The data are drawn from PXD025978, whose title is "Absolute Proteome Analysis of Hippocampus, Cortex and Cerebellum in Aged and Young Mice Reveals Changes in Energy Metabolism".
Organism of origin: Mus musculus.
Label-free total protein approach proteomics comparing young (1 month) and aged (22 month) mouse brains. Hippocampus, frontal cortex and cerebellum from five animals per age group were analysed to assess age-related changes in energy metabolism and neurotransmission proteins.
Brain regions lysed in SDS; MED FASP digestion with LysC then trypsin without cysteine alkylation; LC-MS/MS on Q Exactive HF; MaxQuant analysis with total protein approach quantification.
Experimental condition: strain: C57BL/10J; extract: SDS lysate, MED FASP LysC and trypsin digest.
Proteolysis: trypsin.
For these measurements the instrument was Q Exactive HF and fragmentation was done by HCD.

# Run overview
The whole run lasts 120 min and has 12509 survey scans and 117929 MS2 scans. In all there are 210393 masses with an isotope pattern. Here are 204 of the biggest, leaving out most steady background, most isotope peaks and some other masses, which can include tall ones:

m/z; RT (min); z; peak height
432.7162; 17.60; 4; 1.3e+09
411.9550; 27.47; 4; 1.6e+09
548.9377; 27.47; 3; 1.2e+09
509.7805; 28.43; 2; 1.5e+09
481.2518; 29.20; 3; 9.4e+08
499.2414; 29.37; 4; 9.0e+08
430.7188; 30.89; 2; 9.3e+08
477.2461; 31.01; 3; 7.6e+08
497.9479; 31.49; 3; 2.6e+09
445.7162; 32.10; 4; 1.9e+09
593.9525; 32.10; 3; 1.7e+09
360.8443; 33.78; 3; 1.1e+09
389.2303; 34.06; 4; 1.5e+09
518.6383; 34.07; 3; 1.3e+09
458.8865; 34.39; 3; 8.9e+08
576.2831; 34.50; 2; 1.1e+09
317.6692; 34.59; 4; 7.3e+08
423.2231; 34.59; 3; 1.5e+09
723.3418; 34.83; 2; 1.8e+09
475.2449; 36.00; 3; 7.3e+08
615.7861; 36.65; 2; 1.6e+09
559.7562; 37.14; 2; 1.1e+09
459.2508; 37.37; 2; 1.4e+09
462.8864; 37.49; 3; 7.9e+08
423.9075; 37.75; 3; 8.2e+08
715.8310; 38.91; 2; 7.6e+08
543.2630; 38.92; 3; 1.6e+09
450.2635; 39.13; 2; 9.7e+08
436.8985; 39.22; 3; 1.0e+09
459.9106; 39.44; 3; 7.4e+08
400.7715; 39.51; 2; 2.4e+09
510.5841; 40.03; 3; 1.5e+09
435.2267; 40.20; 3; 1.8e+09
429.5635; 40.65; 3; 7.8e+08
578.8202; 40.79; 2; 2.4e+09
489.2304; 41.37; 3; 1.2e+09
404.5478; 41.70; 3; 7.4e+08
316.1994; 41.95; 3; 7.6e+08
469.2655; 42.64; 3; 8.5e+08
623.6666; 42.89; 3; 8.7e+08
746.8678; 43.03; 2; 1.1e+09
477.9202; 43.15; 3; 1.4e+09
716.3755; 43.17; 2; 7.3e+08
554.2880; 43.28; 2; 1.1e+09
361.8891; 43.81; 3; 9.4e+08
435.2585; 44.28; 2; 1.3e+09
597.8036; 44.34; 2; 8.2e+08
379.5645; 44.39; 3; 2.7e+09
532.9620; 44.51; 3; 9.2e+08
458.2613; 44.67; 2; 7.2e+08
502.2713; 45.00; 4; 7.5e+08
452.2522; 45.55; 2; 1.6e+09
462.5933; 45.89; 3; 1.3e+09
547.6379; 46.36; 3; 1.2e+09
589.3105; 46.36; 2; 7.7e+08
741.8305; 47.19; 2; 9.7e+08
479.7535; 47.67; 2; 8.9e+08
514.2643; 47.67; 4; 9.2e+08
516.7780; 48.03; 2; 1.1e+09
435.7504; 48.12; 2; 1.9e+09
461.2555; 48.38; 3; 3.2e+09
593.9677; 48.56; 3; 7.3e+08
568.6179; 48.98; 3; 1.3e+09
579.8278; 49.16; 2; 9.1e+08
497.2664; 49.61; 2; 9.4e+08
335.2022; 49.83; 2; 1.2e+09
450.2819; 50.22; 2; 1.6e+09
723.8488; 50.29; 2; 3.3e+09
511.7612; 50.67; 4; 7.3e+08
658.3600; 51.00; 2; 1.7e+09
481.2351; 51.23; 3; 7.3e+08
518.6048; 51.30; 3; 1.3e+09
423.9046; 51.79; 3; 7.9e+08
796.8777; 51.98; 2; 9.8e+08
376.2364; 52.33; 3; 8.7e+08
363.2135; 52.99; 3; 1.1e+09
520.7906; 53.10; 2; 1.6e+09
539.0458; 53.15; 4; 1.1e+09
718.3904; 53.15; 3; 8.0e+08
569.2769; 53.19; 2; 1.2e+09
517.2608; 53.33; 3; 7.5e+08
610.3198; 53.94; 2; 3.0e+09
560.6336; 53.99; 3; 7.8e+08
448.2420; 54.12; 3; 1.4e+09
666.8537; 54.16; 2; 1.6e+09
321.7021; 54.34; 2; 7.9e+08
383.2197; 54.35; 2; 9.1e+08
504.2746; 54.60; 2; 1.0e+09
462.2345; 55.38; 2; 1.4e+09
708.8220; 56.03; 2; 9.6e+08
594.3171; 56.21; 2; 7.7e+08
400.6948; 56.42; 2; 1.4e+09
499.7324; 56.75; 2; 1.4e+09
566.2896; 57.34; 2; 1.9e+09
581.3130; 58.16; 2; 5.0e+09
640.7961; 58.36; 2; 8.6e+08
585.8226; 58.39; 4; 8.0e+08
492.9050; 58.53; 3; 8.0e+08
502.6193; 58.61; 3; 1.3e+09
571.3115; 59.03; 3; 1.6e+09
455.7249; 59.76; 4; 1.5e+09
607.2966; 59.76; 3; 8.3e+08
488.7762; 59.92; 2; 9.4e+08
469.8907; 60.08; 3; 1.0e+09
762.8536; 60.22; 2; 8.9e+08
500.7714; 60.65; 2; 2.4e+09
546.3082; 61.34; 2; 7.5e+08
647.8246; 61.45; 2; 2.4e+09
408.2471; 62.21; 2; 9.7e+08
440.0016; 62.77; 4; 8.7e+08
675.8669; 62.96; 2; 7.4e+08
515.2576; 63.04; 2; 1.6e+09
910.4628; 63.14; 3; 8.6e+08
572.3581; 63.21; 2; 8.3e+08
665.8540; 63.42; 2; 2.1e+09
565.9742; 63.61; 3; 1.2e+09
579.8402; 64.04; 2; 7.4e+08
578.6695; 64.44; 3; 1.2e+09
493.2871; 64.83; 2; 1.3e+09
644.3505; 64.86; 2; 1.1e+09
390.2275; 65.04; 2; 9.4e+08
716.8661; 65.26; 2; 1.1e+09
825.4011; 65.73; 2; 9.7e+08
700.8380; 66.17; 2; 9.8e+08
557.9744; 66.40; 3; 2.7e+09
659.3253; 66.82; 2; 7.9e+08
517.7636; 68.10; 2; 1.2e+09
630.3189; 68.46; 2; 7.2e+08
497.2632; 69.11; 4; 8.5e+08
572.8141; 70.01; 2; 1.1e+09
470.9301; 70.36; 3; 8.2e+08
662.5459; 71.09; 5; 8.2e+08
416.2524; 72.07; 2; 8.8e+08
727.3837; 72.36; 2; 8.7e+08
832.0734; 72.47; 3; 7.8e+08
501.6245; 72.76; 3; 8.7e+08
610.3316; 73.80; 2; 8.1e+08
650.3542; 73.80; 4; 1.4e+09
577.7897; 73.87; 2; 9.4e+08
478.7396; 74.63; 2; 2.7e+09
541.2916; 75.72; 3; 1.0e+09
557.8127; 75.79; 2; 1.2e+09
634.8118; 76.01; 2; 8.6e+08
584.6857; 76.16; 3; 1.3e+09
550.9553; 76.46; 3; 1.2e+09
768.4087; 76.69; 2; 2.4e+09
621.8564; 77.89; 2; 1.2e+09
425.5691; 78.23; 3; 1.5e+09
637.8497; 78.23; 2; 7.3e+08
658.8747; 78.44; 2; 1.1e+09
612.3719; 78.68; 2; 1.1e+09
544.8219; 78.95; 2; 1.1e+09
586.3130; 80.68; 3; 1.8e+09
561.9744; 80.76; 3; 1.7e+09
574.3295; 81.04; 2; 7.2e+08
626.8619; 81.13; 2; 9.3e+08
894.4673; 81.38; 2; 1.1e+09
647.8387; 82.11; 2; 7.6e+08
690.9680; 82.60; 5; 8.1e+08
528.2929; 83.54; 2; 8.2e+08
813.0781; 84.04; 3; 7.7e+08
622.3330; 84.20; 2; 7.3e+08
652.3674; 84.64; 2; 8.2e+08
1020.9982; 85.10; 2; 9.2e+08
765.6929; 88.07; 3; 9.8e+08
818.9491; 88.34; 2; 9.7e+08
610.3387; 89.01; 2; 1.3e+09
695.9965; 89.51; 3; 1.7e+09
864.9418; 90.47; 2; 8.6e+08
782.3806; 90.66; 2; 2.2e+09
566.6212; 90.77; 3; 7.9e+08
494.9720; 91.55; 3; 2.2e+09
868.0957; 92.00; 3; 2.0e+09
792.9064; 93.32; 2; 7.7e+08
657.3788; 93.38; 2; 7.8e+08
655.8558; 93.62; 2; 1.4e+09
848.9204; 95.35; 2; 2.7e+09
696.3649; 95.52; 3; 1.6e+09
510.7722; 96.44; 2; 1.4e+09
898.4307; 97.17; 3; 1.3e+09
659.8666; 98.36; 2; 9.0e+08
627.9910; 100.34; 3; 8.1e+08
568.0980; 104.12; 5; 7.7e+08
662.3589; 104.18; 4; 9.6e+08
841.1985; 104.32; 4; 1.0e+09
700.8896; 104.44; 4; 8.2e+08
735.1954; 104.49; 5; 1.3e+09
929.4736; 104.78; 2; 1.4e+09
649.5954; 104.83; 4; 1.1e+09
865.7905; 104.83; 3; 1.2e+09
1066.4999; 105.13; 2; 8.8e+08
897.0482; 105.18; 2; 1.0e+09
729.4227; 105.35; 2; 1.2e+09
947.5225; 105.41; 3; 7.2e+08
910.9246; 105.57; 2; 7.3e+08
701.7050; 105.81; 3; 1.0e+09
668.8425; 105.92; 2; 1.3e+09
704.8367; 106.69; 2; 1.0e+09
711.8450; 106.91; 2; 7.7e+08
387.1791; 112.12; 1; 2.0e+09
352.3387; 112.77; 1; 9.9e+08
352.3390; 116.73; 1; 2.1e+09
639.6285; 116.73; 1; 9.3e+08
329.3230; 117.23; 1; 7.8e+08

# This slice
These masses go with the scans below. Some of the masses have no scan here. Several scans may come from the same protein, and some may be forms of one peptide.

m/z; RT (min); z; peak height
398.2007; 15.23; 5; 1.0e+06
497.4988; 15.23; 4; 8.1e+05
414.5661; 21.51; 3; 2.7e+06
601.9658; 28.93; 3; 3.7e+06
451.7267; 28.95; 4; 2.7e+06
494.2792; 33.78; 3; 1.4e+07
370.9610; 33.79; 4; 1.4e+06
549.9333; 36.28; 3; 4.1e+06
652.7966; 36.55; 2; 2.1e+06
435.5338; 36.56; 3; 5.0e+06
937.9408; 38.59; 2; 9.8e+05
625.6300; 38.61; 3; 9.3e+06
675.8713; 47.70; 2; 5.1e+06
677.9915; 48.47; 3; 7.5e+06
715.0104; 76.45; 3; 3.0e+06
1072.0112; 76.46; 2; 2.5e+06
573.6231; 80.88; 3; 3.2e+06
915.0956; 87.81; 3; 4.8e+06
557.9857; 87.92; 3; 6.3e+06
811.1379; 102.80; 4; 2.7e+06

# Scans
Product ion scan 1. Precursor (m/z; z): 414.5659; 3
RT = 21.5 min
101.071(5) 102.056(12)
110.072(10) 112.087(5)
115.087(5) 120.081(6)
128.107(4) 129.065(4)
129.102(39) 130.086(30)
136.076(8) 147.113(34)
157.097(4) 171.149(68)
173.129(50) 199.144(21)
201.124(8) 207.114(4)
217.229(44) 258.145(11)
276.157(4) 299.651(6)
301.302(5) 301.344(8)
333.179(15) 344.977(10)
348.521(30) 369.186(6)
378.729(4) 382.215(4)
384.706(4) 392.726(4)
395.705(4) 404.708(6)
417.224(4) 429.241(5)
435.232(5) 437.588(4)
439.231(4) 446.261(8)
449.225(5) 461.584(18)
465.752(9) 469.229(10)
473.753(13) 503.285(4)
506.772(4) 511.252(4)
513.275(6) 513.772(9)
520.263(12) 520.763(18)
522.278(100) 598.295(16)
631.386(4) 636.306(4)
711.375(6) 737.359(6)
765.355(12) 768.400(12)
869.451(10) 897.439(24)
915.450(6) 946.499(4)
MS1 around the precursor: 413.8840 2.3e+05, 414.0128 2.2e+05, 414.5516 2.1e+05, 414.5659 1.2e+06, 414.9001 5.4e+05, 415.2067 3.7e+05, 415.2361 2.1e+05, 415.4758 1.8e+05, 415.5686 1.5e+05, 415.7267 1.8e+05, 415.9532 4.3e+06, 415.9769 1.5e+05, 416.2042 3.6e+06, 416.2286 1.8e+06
Peak annotations: 147.11 [y1], 276.16 [y2], 333.18 [y3], 446.26 [y4], 946.50 [y8], 473.75 [y8++], 522.28 [y9++], 348.52 [y9+++], 199.14 [b2], 129.10 [y1-H2O], 130.09 [y1-NH3], 258.15 [y2-H2O], 429.24 [y4-NH3], 513.28 [y9-H2O++], 513.77 [y9-NH3++], 171.15 [a2], 598.30 [int(PQRSE)], 711.38 [int(PQRSEI)], 101.07 [Imm-Q], 102.06 [Imm-E], 112.09 [Imm-R-NH3]
Likeliest peptide: VVPQRSEIGEK - firm, 99%
Source protein: Centrosomal protein of 170 kDa (Cep170, Q6A065)

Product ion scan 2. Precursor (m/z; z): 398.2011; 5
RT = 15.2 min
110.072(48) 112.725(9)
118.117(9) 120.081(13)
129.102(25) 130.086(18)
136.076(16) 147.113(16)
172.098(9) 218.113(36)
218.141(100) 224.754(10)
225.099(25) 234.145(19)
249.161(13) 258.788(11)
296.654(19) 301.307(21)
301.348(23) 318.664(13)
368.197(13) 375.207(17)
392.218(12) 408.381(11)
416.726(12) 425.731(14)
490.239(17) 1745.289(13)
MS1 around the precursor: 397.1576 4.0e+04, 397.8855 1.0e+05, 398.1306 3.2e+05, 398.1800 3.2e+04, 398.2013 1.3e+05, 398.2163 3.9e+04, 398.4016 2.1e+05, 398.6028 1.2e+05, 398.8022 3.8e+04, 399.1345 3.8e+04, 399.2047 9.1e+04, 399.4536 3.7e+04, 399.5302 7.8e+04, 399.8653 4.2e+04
Peak annotations: 147.11 [y1], 234.15 [y2], 368.20 [y6++], 490.24 [y8++], 225.10 [b2], 318.66 [b6++], 375.21 [b7++], 425.73 [b8++], 129.10 [y1-H2O], 130.09 [y1-NH3], 416.73 [b8-H2O++], 110.07 [Imm-H]
Likeliest peptide: SHGRTPLTSADEHNIHSK - good, 90%
Source protein: Centrosomal protein of 170 kDa (Cep170, Q6A065)

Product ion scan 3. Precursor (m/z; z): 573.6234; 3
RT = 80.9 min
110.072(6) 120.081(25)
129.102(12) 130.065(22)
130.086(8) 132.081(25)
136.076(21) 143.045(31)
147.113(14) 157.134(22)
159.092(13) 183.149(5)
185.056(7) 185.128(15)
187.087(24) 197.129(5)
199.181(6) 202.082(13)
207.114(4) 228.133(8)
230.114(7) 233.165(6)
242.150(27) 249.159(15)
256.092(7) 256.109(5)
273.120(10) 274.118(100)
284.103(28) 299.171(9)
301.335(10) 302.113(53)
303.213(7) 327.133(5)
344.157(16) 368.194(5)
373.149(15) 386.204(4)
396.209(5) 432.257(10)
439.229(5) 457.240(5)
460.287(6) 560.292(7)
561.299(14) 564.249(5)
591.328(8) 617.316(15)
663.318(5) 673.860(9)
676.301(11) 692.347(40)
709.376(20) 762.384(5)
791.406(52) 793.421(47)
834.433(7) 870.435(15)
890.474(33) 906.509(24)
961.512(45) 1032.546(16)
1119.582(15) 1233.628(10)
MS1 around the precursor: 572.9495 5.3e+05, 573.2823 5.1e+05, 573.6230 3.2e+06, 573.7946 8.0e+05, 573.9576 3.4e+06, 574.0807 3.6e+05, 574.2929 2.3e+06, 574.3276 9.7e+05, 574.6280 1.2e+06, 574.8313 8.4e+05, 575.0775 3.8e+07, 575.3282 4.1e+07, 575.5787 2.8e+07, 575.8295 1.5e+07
Peak annotations: 147.11 [y1], 303.21 [y2], 432.26 [y3], 561.30 [y4], 692.35 [y5], 791.41 [y6], 396.21 [y6++], 890.47 [y7], 961.51 [y8], 1032.55 [y9], 1119.58 [y10], 560.29 [y10++], 1233.63 [y11], 617.32 [y11++], 673.86 [y12++], 709.38 [y13++], 302.11 [b2], 373.15 [b3], 129.10 [y1-H2O], 130.09 [y1-NH3], 284.10 [b2-H2O], 274.12 [a2], 157.13 [int(AL-CO)], 185.13 [int(AL)], 202.08 [int(NS)], 228.13 [int(LN)], 230.11 [int(SAA)], 242.15 [int(AAV)], 273.12 [int(NSA)], 299.17 [int(ALN)], 344.16 [int(NSAA)], 386.20 [int(ALNS)], 159.09 [Imm-W]
Likeliest peptide: DWALNSAAVVMEERK - firm, 99%
Source protein: Centrosomal protein of 170 kDa (Cep170, Q6A065)

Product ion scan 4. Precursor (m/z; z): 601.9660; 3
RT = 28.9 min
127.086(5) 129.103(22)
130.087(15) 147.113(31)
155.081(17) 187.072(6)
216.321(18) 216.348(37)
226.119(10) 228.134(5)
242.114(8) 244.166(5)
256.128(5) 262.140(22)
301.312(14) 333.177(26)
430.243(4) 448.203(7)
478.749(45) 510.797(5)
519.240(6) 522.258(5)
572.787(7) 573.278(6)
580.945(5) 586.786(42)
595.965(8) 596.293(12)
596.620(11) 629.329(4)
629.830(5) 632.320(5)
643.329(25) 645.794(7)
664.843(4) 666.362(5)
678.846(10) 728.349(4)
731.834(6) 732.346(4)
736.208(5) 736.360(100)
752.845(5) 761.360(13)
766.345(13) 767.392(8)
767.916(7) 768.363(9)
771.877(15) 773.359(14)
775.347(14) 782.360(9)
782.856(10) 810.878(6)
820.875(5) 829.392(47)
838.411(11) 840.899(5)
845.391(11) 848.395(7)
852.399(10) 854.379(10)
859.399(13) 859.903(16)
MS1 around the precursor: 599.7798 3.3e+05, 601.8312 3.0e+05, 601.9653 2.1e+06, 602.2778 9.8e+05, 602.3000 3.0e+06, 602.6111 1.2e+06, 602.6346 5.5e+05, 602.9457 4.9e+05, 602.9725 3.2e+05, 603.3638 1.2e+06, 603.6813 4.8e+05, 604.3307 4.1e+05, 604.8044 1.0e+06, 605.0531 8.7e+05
Peak annotations: 147.11 [y1], 262.14 [y2], 333.18 [y3], 448.20 [y4], 519.24 [y5], 632.32 [y6], 761.36 [y7], 848.40 [y8], 478.75 [b9++], 586.79 [b11++], 643.33 [b12++], 678.85 [b13++], 736.36 [b14++], 771.88 [b15++], 829.39 [b16++], 129.10 [y1-H2O], 130.09 [y1-NH3], 666.36 [b6-NH3], 820.88 [b16-NH3++], 595.97 [precursor-H2O+++], 596.29 [precursor-NH3+++], 187.07 [int(GE)]
Likeliest peptide: RARLGEASDSELADADK - firm, 99%
Source protein: Centrosomal protein of 170 kDa (Cep170, Q6A065)

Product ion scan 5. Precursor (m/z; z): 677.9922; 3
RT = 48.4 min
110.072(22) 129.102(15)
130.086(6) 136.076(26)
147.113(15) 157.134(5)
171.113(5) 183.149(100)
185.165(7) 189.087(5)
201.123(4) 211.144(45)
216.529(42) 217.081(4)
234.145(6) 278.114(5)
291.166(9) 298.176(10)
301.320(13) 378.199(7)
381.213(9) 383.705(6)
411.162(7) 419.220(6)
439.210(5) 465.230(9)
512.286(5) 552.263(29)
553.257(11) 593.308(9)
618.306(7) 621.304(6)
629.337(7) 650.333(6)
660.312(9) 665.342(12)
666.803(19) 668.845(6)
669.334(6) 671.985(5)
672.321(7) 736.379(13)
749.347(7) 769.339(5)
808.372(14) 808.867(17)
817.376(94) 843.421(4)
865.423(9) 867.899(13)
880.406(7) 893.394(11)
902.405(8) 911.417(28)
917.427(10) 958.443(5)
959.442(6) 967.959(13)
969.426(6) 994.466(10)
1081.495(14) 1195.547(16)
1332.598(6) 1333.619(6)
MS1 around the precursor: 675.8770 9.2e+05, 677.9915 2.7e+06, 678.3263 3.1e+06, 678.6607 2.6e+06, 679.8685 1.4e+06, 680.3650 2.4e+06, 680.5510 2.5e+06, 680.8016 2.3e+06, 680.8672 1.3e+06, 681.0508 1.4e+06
Peak annotations: 147.11 [y1], 234.15 [y2], 291.17 [y3], 378.20 [y4], 465.23 [y5], 552.26 [y6], 665.34 [y7], 736.38 [y8], 865.42 [y9], 994.47 [y10], 1081.50 [y11], 1195.55 [y12], 1332.60 [y13], 666.80 [y13++], 817.38 [y16++], 867.90 [y17++], 911.42 [y18++], 967.96 [y19++], 211.14 [b2], 298.18 [b3], 419.22 [b8++], 129.10 [y1-H2O], 130.09 [y1-NH3], 808.37 [y16-H2O++], 808.87 [y16-NH3++], 902.41 [y18-H2O++], 959.44 [y19-NH3++], 381.21 [b4-H2O], 183.15 [a2], 671.99 [precursor-H2O+++], 672.32 [precursor-NH3+++], 189.09 [int(ST)], 201.12 [int(LS)], 217.08 [int(SE)], 439.21 [int(PGFH)], 110.07 [Imm-H]
Likeliest peptide: PLSTPGFHNSEEAISSSGSK - firm, 99%
Source protein: Centrosomal protein of 170 kDa (Cep170, Q6A065)

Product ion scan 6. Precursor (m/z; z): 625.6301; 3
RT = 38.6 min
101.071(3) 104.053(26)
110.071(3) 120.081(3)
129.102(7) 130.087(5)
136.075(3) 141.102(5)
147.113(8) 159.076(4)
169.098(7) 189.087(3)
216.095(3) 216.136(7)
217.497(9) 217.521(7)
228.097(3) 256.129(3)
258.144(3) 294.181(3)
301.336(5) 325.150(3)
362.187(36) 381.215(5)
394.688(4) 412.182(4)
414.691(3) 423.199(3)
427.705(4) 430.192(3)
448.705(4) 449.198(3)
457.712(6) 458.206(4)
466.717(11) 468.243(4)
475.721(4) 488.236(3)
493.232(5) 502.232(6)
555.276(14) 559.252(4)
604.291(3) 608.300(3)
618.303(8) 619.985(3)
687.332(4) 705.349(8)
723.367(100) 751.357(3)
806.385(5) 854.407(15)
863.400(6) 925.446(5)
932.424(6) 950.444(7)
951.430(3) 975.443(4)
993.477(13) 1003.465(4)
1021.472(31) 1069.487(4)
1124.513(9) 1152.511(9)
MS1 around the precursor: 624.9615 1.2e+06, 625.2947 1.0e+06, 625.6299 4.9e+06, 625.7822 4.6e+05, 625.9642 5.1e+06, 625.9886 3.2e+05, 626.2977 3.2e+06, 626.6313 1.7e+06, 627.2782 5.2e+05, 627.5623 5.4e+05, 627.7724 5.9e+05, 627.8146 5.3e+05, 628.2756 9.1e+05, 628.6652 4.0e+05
Peak annotations: 147.11 [y1], 294.18 [y2], 381.22 [y3], 468.24 [y4], 555.28 [y5], 723.37 [y7], 362.19 [y7++], 854.41 [y8], 427.71 [y8++], 925.45 [y9], 1069.49 [y11], 618.30 [b5], 806.39 [b7], 863.40 [b8], 950.44 [b9], 475.72 [b9++], 1021.47 [b10], 1152.51 [b11], 129.10 [y1-H2O], 130.09 [y1-NH3], 608.30 [y6-H2O], 705.35 [y7-H2O], 687.33 [b6-H2O], 394.69 [b7-H2O++], 423.20 [b8-H2O++], 932.42 [b9-H2O], 466.72 [b9-H2O++], 1003.47 [b10-H2O], 502.23 [b10-H2O++], 993.48 [a10], 1124.51 [a11], 141.10 [int(PA-CO)], 159.08 [int(TG)], 169.10 [int(PA)], 189.09 [int(ST)], 256.13 [int(PAS)], 430.19 [int(PASSS)], 101.07 [Imm-Q], 104.05 [Imm-M], 120.08 [Imm-F]
Likeliest peptide: TTRMQSTGSAMPASSSFK - firm, 99%
Source protein: Centrosomal protein of 170 kDa (Cep170, Q6A065)

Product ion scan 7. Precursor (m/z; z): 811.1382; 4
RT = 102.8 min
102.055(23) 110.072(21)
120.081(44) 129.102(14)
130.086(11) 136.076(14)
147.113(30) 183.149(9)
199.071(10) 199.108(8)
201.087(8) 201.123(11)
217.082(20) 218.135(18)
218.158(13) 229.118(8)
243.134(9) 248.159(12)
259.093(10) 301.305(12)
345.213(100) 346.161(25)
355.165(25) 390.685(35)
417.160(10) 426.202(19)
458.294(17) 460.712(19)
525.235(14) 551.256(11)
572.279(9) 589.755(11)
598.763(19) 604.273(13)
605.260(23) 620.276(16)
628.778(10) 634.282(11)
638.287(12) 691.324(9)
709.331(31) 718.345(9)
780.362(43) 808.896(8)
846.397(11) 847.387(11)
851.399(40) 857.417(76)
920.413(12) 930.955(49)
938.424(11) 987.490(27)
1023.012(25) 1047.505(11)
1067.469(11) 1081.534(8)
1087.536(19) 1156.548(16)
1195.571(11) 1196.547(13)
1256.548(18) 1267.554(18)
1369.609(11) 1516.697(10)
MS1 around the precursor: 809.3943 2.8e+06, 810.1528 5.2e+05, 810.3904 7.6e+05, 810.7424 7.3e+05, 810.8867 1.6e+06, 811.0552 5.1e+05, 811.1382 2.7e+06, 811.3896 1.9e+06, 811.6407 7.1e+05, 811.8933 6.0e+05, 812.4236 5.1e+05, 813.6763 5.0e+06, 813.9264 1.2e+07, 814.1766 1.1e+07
Peak annotations: 147.11 [y1], 248.16 [y2], 345.21 [y3], 458.29 [y4], 808.90 [y13++], 857.42 [y14++], 930.96 [y15++], 987.49 [y16++], 1023.01 [y17++], 1087.54 [y18++], 1195.57 [y20++], 551.26 [b5], 638.29 [b6], 709.33 [b7], 355.17 [b7++], 780.36 [b8], 390.69 [b8++], 851.40 [b9], 426.20 [b9++], 938.42 [b10], 1067.47 [b11], 598.76 [b12++], 1267.55 [b13], 634.28 [b13++], 129.10 [y1-H2O], 130.09 [y1-NH3], 620.28 [b6-H2O], 691.32 [b7-H2O], 346.16 [b7-H2O++], 920.41 [b10-H2O], 460.71 [b10-H2O++], 525.24 [b11-H2O++], 589.76 [b12-H2O++], 199.07 [int(SE-H2O)], 199.11 [int(PT)], 201.09 [int(EA)], 201.12 [int(VE-CO)], 217.08 [int(SE)], 229.12 [int(VE)], 243.13 [int(EI)], 259.09 [int(EE)], 417.16 [int(ASEE)], 102.06 [Imm-E], 110.07 [Imm-H], 120.08 [Imm-F], 136.08 [Imm-Y]
Likeliest peptide: HVEGQSAAASEEALFPFCREPSYFEIPTK isolated at M+1 - firm, 99%
Source protein: Centrosomal protein of 170 kDa (Cep170, Q6A065)

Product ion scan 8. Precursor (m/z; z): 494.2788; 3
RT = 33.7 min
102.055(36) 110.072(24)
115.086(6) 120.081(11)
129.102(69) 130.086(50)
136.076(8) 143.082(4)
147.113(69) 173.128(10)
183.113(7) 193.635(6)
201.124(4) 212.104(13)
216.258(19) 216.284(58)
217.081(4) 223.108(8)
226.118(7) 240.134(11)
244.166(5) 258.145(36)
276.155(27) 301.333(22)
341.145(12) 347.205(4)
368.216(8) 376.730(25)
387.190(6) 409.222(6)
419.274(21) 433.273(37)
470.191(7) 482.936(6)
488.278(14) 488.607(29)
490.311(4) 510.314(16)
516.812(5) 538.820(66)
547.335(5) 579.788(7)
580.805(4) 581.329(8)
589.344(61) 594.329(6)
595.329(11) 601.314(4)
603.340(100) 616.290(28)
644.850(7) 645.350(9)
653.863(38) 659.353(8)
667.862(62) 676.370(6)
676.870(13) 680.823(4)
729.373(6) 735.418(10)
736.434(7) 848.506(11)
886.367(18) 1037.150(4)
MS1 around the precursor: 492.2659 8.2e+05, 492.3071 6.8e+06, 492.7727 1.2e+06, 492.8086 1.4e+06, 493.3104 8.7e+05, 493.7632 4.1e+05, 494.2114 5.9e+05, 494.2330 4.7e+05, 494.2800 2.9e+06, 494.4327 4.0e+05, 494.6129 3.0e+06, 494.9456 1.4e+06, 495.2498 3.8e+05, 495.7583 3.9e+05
Peak annotations: 147.11 [y1], 276.16 [y2], 616.29 [y5], 729.37 [y6], 376.73 [b6++], 433.27 [b7++], 538.82 [b9++], 603.34 [b10++], 667.86 [b11++], 129.10 [y1-H2O], 130.09 [y1-NH3], 258.15 [y2-H2O], 387.19 [y3-H2O], 653.86 [y11-H2O++], 510.31 [b4-NH3], 368.22 [b6-NH3++], 848.51 [b7-NH3], 594.33 [b10-H2O++], 659.35 [b11-NH3++], 488.28 [precursor-H2O+++], 488.61 [precursor-NH3+++], 212.10 [int(PN)], 226.12 [int(PQ)], 341.15 [int(PNE)], 470.19 [int(PNEE)], 102.06 [Imm-E]
Likeliest peptide: RRTLPQLPNEEK - good, 90%
Source protein: Centrosomal protein of 170 kDa (Cep170, Q6A065)

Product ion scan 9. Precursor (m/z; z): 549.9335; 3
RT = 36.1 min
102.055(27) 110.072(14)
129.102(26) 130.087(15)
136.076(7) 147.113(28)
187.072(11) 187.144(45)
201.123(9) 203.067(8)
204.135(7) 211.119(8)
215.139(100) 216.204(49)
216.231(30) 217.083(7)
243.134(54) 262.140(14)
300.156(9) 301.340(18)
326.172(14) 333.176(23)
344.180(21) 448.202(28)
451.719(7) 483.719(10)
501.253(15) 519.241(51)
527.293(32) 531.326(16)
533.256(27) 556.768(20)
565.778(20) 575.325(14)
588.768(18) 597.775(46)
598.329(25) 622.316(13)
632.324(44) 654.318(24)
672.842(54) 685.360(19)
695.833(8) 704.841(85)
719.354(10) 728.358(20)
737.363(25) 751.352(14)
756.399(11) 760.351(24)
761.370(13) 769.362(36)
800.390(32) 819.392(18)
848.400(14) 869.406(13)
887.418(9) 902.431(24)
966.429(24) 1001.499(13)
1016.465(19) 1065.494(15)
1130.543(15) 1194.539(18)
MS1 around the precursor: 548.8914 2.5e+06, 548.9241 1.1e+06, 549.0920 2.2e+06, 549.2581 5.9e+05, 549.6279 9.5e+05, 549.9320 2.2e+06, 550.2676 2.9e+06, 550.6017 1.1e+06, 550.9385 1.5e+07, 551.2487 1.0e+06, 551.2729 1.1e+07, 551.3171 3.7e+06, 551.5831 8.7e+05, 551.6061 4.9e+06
Relative to scan 4, the neutral mass is about 156.10 Da lighter. Shared peaks include that scan's y1, y2, y3, y4, y5, y6, y7 and y8.
Peak annotations: 147.11 [y1], 262.14 [y2], 333.18 [y3], 448.20 [y4], 519.24 [y5], 632.32 [y6], 761.37 [y7], 848.40 [y8], 527.29 [b5], 598.33 [b6], 685.36 [b7], 800.39 [b8], 887.42 [b9], 1016.47 [b10], 129.10 [y1-H2O], 130.09 [y1-NH3], 211.12 [b2-NH3], 869.41 [b9-H2O], 556.77 [b11-NH3++], 300.16 [int(LGE)], 102.06 [Imm-E]
Likeliest peptide: ARLGEASDSELADADK - firm, 99%
Source protein: Centrosomal protein of 170 kDa (Cep170, Q6A065)

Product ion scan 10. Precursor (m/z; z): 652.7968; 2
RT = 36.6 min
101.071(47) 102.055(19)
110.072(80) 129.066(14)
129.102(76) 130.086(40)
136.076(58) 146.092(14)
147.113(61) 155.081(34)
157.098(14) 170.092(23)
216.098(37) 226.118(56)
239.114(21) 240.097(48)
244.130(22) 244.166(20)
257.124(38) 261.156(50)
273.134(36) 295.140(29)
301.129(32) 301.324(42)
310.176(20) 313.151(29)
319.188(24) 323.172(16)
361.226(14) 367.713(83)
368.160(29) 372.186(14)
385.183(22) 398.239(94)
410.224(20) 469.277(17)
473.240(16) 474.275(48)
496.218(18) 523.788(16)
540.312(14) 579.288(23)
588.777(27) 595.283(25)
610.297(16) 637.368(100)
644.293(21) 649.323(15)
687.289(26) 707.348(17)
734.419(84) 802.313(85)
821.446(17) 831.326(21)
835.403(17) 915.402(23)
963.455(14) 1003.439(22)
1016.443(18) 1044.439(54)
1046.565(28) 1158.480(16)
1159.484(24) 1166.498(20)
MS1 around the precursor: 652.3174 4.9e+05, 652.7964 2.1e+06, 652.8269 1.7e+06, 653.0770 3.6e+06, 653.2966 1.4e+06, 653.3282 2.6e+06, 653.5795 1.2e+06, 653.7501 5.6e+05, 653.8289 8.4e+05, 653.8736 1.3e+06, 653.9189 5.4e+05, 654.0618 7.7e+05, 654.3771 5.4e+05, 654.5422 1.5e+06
Peak annotations: 147.11 [y1], 261.16 [y2], 595.28 [y9++], 687.29 [b5], 802.31 [b6], 915.40 [b7], 1044.44 [b8], 1158.48 [b9], 129.10 [y1-H2O], 130.09 [y1-NH3], 244.13 [y2-NH3], 372.19 [y3-H2O], 1016.44 [a8], 102.06 [Imm-E]
Likeliest peptide: DRNWDDIENK - firm, 99%
Source protein: Centrosomal protein of 170 kDa (Cep170, Q6A065)
Looks chimeric with: GGTPPQQQQQQQQQPGASPPAAPGPK [z=4] - 216.10 [b3], 244.17 [y2], 313.15 [b4], 398.24 [y4], 469.28 [y5], 540.31 [y6], 637.37 [y7], 734.42 [y8], 821.45 [y9], 1046.57 [y12]

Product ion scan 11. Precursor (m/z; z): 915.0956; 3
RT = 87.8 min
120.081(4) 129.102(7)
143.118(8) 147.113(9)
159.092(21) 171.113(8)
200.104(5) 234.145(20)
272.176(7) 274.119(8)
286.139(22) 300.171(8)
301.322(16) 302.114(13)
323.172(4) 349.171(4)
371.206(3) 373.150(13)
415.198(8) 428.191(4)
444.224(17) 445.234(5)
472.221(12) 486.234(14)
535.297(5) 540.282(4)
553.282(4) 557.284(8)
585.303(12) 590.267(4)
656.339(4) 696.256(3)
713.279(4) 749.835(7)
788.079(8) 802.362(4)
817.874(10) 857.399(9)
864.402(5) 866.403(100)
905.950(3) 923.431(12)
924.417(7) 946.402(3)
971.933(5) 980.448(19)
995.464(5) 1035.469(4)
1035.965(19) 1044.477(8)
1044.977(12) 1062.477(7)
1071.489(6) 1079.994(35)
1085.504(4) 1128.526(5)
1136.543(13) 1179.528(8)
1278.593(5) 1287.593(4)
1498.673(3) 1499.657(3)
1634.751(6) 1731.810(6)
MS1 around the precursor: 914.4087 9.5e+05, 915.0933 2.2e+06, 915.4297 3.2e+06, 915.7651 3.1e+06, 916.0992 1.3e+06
Peak annotations: 147.11 [y1], 234.15 [y2], 349.17 [y3], 864.40 [y7], 1179.53 [y9], 590.27 [y9++], 1278.59 [y10], 1634.75 [y13], 817.87 [y13++], 1731.81 [y14], 866.40 [y14++], 923.43 [y15++], 980.45 [y16++], 1044.48 [y17++], 1079.99 [y18++], 1136.54 [y19++], 171.11 [b2], 286.14 [b3], 472.22 [b4], 585.30 [b5], 656.34 [b6], 129.10 [y1-H2O], 857.40 [y14-H2O++], 971.93 [y16-NH3++], 1035.47 [y17-H2O++], 1035.97 [y17-NH3++], 1071.49 [y18-NH3++], 995.46 [b9-NH3], 143.12 [a2], 444.22 [a4], 200.10 [int(AQ)], 272.18 [int(WL-CO)], 274.12 [int(DW-CO)], 300.17 [int(WL)], 302.11 [int(DW)], 323.17 [int(PPQ)], 371.21 [int(WLA)], 373.15 [int(ADW)], 415.20 [int(DWL)], 428.19 [int(AQNN)], 486.23 [int(ADWL)], 553.28 [int(PPQMV)], 159.09 [Imm-W], 1044.98 [y17++ M+1]
Likeliest peptide: VADWLAQNNPPQMVWERTEEDSK - firm, 99%
Source protein: Centrosomal protein of 170 kDa (Cep170, Q6A065)

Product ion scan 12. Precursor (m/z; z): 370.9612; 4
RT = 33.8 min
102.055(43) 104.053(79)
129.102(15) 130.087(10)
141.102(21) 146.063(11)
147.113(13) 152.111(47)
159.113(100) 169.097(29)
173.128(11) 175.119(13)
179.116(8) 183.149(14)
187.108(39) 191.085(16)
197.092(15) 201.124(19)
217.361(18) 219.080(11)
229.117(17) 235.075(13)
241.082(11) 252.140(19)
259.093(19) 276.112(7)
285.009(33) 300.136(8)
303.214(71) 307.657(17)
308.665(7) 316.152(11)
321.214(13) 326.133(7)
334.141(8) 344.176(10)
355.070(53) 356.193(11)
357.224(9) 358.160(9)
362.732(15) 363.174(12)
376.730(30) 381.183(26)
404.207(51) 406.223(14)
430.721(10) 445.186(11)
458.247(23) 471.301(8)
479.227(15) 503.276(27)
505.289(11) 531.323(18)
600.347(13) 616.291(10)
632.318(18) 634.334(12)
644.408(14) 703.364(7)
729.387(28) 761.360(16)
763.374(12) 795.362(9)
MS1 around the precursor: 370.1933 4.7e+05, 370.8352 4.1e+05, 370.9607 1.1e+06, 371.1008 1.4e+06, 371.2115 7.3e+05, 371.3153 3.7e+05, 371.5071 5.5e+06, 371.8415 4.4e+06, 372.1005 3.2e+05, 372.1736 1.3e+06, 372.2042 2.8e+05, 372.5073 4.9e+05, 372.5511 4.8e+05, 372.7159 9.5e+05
Peak annotations: no ion series assigned
Likeliest peptide: none found

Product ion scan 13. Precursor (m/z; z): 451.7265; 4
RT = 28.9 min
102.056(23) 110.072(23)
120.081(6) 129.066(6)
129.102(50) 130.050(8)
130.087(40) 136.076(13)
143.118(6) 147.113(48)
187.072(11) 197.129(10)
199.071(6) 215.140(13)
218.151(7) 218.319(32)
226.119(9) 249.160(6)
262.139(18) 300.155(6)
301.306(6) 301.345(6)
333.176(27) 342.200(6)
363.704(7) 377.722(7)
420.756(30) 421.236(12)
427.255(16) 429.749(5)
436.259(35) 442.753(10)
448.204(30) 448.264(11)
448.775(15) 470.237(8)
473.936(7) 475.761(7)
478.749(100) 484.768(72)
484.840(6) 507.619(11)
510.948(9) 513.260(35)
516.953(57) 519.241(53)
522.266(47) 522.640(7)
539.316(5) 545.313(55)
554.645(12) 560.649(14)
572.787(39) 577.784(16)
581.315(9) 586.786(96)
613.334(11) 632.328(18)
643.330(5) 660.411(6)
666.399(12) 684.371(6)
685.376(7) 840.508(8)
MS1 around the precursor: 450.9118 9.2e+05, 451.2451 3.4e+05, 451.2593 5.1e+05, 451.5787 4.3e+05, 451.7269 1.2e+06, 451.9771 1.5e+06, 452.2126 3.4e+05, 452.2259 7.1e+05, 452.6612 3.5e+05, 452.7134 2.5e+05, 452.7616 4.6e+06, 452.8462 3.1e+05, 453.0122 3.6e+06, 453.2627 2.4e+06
Same neutral mass as scan 4, at another charge and at about the same time. Shared peaks include scan 4's b11++, b12++, y1, y2, y3, y4, y5 and y6.
Peak annotations: 147.11 [y1], 262.14 [y2], 333.18 [y3], 448.20 [y4], 519.24 [y5], 632.33 [y6], 342.20 [b6++], 377.72 [b7++], 421.24 [b8++], 478.75 [b9++], 522.27 [b10++], 586.79 [b11++], 643.33 [b12++], 129.10 [y1-H2O], 130.09 [y1-NH3], 470.24 [b9-NH3++], 513.26 [b10-H2O++], 577.78 [b11-H2O++], 187.07 [int(GE)], 300.16 [int(LGE)], 102.06 [Imm-E]
Likeliest peptide: RARLGEASDSELADADK - firm, 99%
Source protein: Centrosomal protein of 170 kDa (Cep170, Q6A065)

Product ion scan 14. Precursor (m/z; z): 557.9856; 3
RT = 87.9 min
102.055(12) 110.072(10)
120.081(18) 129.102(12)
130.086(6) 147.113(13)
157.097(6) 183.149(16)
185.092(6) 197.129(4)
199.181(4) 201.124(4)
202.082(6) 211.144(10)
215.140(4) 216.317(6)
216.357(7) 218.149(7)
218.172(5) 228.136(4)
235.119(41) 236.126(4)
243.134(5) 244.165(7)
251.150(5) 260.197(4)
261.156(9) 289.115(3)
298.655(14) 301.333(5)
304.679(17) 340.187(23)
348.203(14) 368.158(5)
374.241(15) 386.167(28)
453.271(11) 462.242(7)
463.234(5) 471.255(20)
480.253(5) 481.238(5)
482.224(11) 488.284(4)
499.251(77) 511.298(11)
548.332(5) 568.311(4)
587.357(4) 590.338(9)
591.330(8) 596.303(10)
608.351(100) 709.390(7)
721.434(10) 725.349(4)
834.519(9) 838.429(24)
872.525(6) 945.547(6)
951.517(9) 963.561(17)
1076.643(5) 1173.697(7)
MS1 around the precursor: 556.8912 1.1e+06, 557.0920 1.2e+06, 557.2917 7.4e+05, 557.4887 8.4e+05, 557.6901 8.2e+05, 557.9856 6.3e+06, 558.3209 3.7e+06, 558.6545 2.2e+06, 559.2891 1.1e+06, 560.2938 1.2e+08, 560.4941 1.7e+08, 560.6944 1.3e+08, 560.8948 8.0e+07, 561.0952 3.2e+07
Peak annotations: 147.11 [y1], 261.16 [y2], 374.24 [y3], 511.30 [y4], 608.35 [y5], 304.68 [y5++], 721.43 [y6], 834.52 [y7], 963.56 [y8], 1076.64 [y9], 1173.70 [y10], 587.36 [y10++], 185.09 [b2], 386.17 [b4], 499.25 [b5], 596.30 [b6], 709.39 [b7], 838.43 [b8], 951.52 [b9], 129.10 [y1-H2O], 130.09 [y1-NH3], 591.33 [y5-NH3], 945.55 [y8-H2O], 368.16 [b4-H2O], 481.24 [b5-H2O], 482.22 [b5-NH3], 157.10 [a2], 471.26 [a5], 568.31 [a6], 183.15 [int(IP-CO)], 202.08 [int(SN)], 211.14 [int(IP)], 215.14 [int(IE-CO)], 228.14 [int(NI)], 235.12 [int(PH)], 243.13 [int(IE)], 251.15 [int(HI)], 289.12 [int(SSN)], 340.19 [int(PIE)], 348.20 [int(IPH)], 453.27 [int(IPIE)], 462.24 [int(PHIN)], 102.06 [Imm-E], 110.07 [Imm-H]
Likeliest peptide: PSSNIPIELIPHINK - firm, 99%
Source protein: Centrosomal protein of 170 kDa (Cep170, Q6A065)

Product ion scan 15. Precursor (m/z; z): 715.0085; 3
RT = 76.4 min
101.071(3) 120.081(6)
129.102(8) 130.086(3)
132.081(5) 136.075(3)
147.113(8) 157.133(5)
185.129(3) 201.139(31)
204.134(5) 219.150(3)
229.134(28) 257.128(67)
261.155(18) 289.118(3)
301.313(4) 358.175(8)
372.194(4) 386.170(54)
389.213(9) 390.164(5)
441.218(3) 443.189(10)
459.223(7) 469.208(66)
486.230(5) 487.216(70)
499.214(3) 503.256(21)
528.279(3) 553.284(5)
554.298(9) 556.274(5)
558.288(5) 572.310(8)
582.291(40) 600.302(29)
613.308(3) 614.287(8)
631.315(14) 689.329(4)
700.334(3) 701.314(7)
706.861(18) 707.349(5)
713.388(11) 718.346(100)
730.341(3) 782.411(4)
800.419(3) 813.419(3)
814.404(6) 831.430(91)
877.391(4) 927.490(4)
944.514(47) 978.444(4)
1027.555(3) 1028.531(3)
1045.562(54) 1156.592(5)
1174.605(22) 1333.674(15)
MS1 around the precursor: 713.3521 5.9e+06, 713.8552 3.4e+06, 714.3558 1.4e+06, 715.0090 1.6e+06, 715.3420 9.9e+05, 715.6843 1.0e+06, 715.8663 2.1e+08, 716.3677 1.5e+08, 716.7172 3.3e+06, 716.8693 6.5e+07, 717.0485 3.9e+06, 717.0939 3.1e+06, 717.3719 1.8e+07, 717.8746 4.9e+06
Peak annotations: 147.11 [y1], 261.16 [y2], 558.29 [y5], 689.33 [y6], 877.39 [y8], 978.44 [y9], 129.10 [y1-H2O], 130.09 [y1-NH3], 101.07 [Imm-Q]
Likeliest peptide: ASPGTQDLPGIQTGMMAPENK - good, 90%
Source protein: Centrosomal protein of 170 kDa (Cep170, Q6A065)

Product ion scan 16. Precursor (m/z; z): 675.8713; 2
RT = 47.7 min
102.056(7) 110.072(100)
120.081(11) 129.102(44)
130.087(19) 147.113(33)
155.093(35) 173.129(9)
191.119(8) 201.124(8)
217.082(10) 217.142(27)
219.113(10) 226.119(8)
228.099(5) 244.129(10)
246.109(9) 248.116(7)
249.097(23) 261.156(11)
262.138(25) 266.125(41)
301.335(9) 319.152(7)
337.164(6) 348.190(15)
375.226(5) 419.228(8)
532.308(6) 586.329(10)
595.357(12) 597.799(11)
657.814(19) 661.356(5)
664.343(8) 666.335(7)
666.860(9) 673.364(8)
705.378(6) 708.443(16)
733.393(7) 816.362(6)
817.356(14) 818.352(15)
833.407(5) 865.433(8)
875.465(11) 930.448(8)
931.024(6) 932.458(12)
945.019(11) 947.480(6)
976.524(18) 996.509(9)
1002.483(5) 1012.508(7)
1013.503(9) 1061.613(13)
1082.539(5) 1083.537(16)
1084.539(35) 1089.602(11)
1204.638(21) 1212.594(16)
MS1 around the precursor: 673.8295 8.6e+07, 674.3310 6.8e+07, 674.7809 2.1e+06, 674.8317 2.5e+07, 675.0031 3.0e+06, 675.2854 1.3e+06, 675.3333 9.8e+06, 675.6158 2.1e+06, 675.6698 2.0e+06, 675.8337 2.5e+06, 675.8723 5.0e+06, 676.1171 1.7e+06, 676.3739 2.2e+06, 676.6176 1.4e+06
Peak annotations: 147.11 [y1], 262.14 [y2], 375.23 [y3], 201.12 [b2], 875.47 [b8], 976.52 [b9], 1089.60 [b10], 1204.64 [b11], 129.10 [y1-H2O], 130.09 [y1-NH3], 244.13 [y2-H2O], 173.13 [a2], 1061.61 [a10], 666.86 [precursor-H2O++], 120.08 [Imm-F]
Likeliest peptide: SLVRQGSFTIDK - good, 85%
Source protein: Centrosomal protein of 170 kDa (Cep170, Q6A065)

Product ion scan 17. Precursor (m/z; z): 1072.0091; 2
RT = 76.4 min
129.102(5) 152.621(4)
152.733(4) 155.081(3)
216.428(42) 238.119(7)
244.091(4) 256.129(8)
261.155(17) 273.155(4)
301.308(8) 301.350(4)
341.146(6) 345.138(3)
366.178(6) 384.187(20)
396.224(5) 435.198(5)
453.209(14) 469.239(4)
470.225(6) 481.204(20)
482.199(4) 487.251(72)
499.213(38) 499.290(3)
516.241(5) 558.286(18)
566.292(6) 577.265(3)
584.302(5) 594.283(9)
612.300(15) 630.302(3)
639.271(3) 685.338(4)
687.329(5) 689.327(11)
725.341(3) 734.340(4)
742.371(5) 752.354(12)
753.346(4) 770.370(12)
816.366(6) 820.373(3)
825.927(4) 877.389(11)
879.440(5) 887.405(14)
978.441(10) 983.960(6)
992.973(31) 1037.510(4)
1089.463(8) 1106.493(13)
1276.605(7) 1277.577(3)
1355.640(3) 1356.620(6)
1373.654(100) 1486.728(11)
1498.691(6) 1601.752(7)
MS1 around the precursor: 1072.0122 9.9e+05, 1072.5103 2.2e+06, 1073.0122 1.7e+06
Same neutral mass as scan 15, at another charge and at about the same time. The peaks in common include that scan's y2, y5, y6, y8 and y9.
Peak annotations: 261.16 [y2], 487.25 [y4], 558.29 [y5], 689.33 [y6], 820.37 [y7], 877.39 [y8], 978.44 [y9], 1106.49 [y10], 1276.61 [y12], 1373.65 [y13], 687.33 [y13++], 1486.73 [y14], 1601.75 [y15], 992.97 [y19++], 256.13 [b3], 770.37 [b8], 129.10 [y1-H2O], 469.24 [y4-H2O], 470.23 [y4-NH3], 1089.46 [y10-NH3], 1355.64 [y13-H2O], 1356.62 [y13-NH3], 983.96 [y19-H2O++], 238.12 [b3-H2O], 639.27 [b7-H2O], 752.35 [b8-H2O], 753.35 [b8-NH3], 742.37 [a8], 155.08 [int(PG)], 244.09 [int(QD)], 341.15 [int(PEN)], 345.14 [int(TQD)], 384.19 [int(PGTQ)], 396.22 [int(PGIQ)], 499.21 [int(PGTQD)], 612.30 [int(PGTQDL)]
Likeliest peptide: ASPGTQDLPGIQTGMMAPENK - firm, 99%
Source protein: Centrosomal protein of 170 kDa (Cep170, Q6A065)

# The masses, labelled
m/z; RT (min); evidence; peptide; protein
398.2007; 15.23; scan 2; SHGRTPLTSADEHNIHSK; Cep170
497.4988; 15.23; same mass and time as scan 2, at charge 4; SHGRTPLTSADEHNIHSK; Cep170
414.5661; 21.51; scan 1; VVPQRSEIGEK; Cep170
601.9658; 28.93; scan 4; RARLGEASDSELADADK; Cep170
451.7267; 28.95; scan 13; RARLGEASDSELADADK; Cep170
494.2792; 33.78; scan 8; RRTLPQLPNEEK; Cep170
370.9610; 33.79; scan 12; unlabelled; -
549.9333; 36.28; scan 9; ARLGEASDSELADADK; Cep170
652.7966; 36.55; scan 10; DRNWDDIENK; Cep170
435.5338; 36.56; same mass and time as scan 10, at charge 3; DRNWDDIENK; Cep170
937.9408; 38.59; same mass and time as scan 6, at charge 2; TTRMQSTGSAMPASSSFK; Cep170
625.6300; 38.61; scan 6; TTRMQSTGSAMPASSSFK; Cep170
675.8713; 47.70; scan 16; SLVRQGSFTIDK; Cep170
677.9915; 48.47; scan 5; PLSTPGFHNSEEAISSSGSK; Cep170
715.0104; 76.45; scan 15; ASPGTQDLPGIQTGMMAPENK; Cep170
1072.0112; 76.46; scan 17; ASPGTQDLPGIQTGMMAPENK; Cep170
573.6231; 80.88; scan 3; DWALNSAAVVMEERK; Cep170
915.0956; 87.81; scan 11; VADWLAQNNPPQMVWERTEEDSK; Cep170
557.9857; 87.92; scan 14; PSSNIPIELIPHINK; Cep170
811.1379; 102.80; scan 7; HVEGQSAAASEEALFPFCREPSYFEIPTK isolated at M+1; Cep170

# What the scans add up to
- Scans 1, 2, 3, 4, 5, 6, 7, 8, 9, 10, 11, 13, 14, 15, 16 and 17: 14 peptides of Centrosomal protein of 170 kDa (Cep170, Q6A065). These scans cover residues 217-245, 311-354, 544-578, 637-648, 657-667, 823-849, 1040-1057, 1095-1111, 1255-1272 and 1447-1456 of its 1588 residues.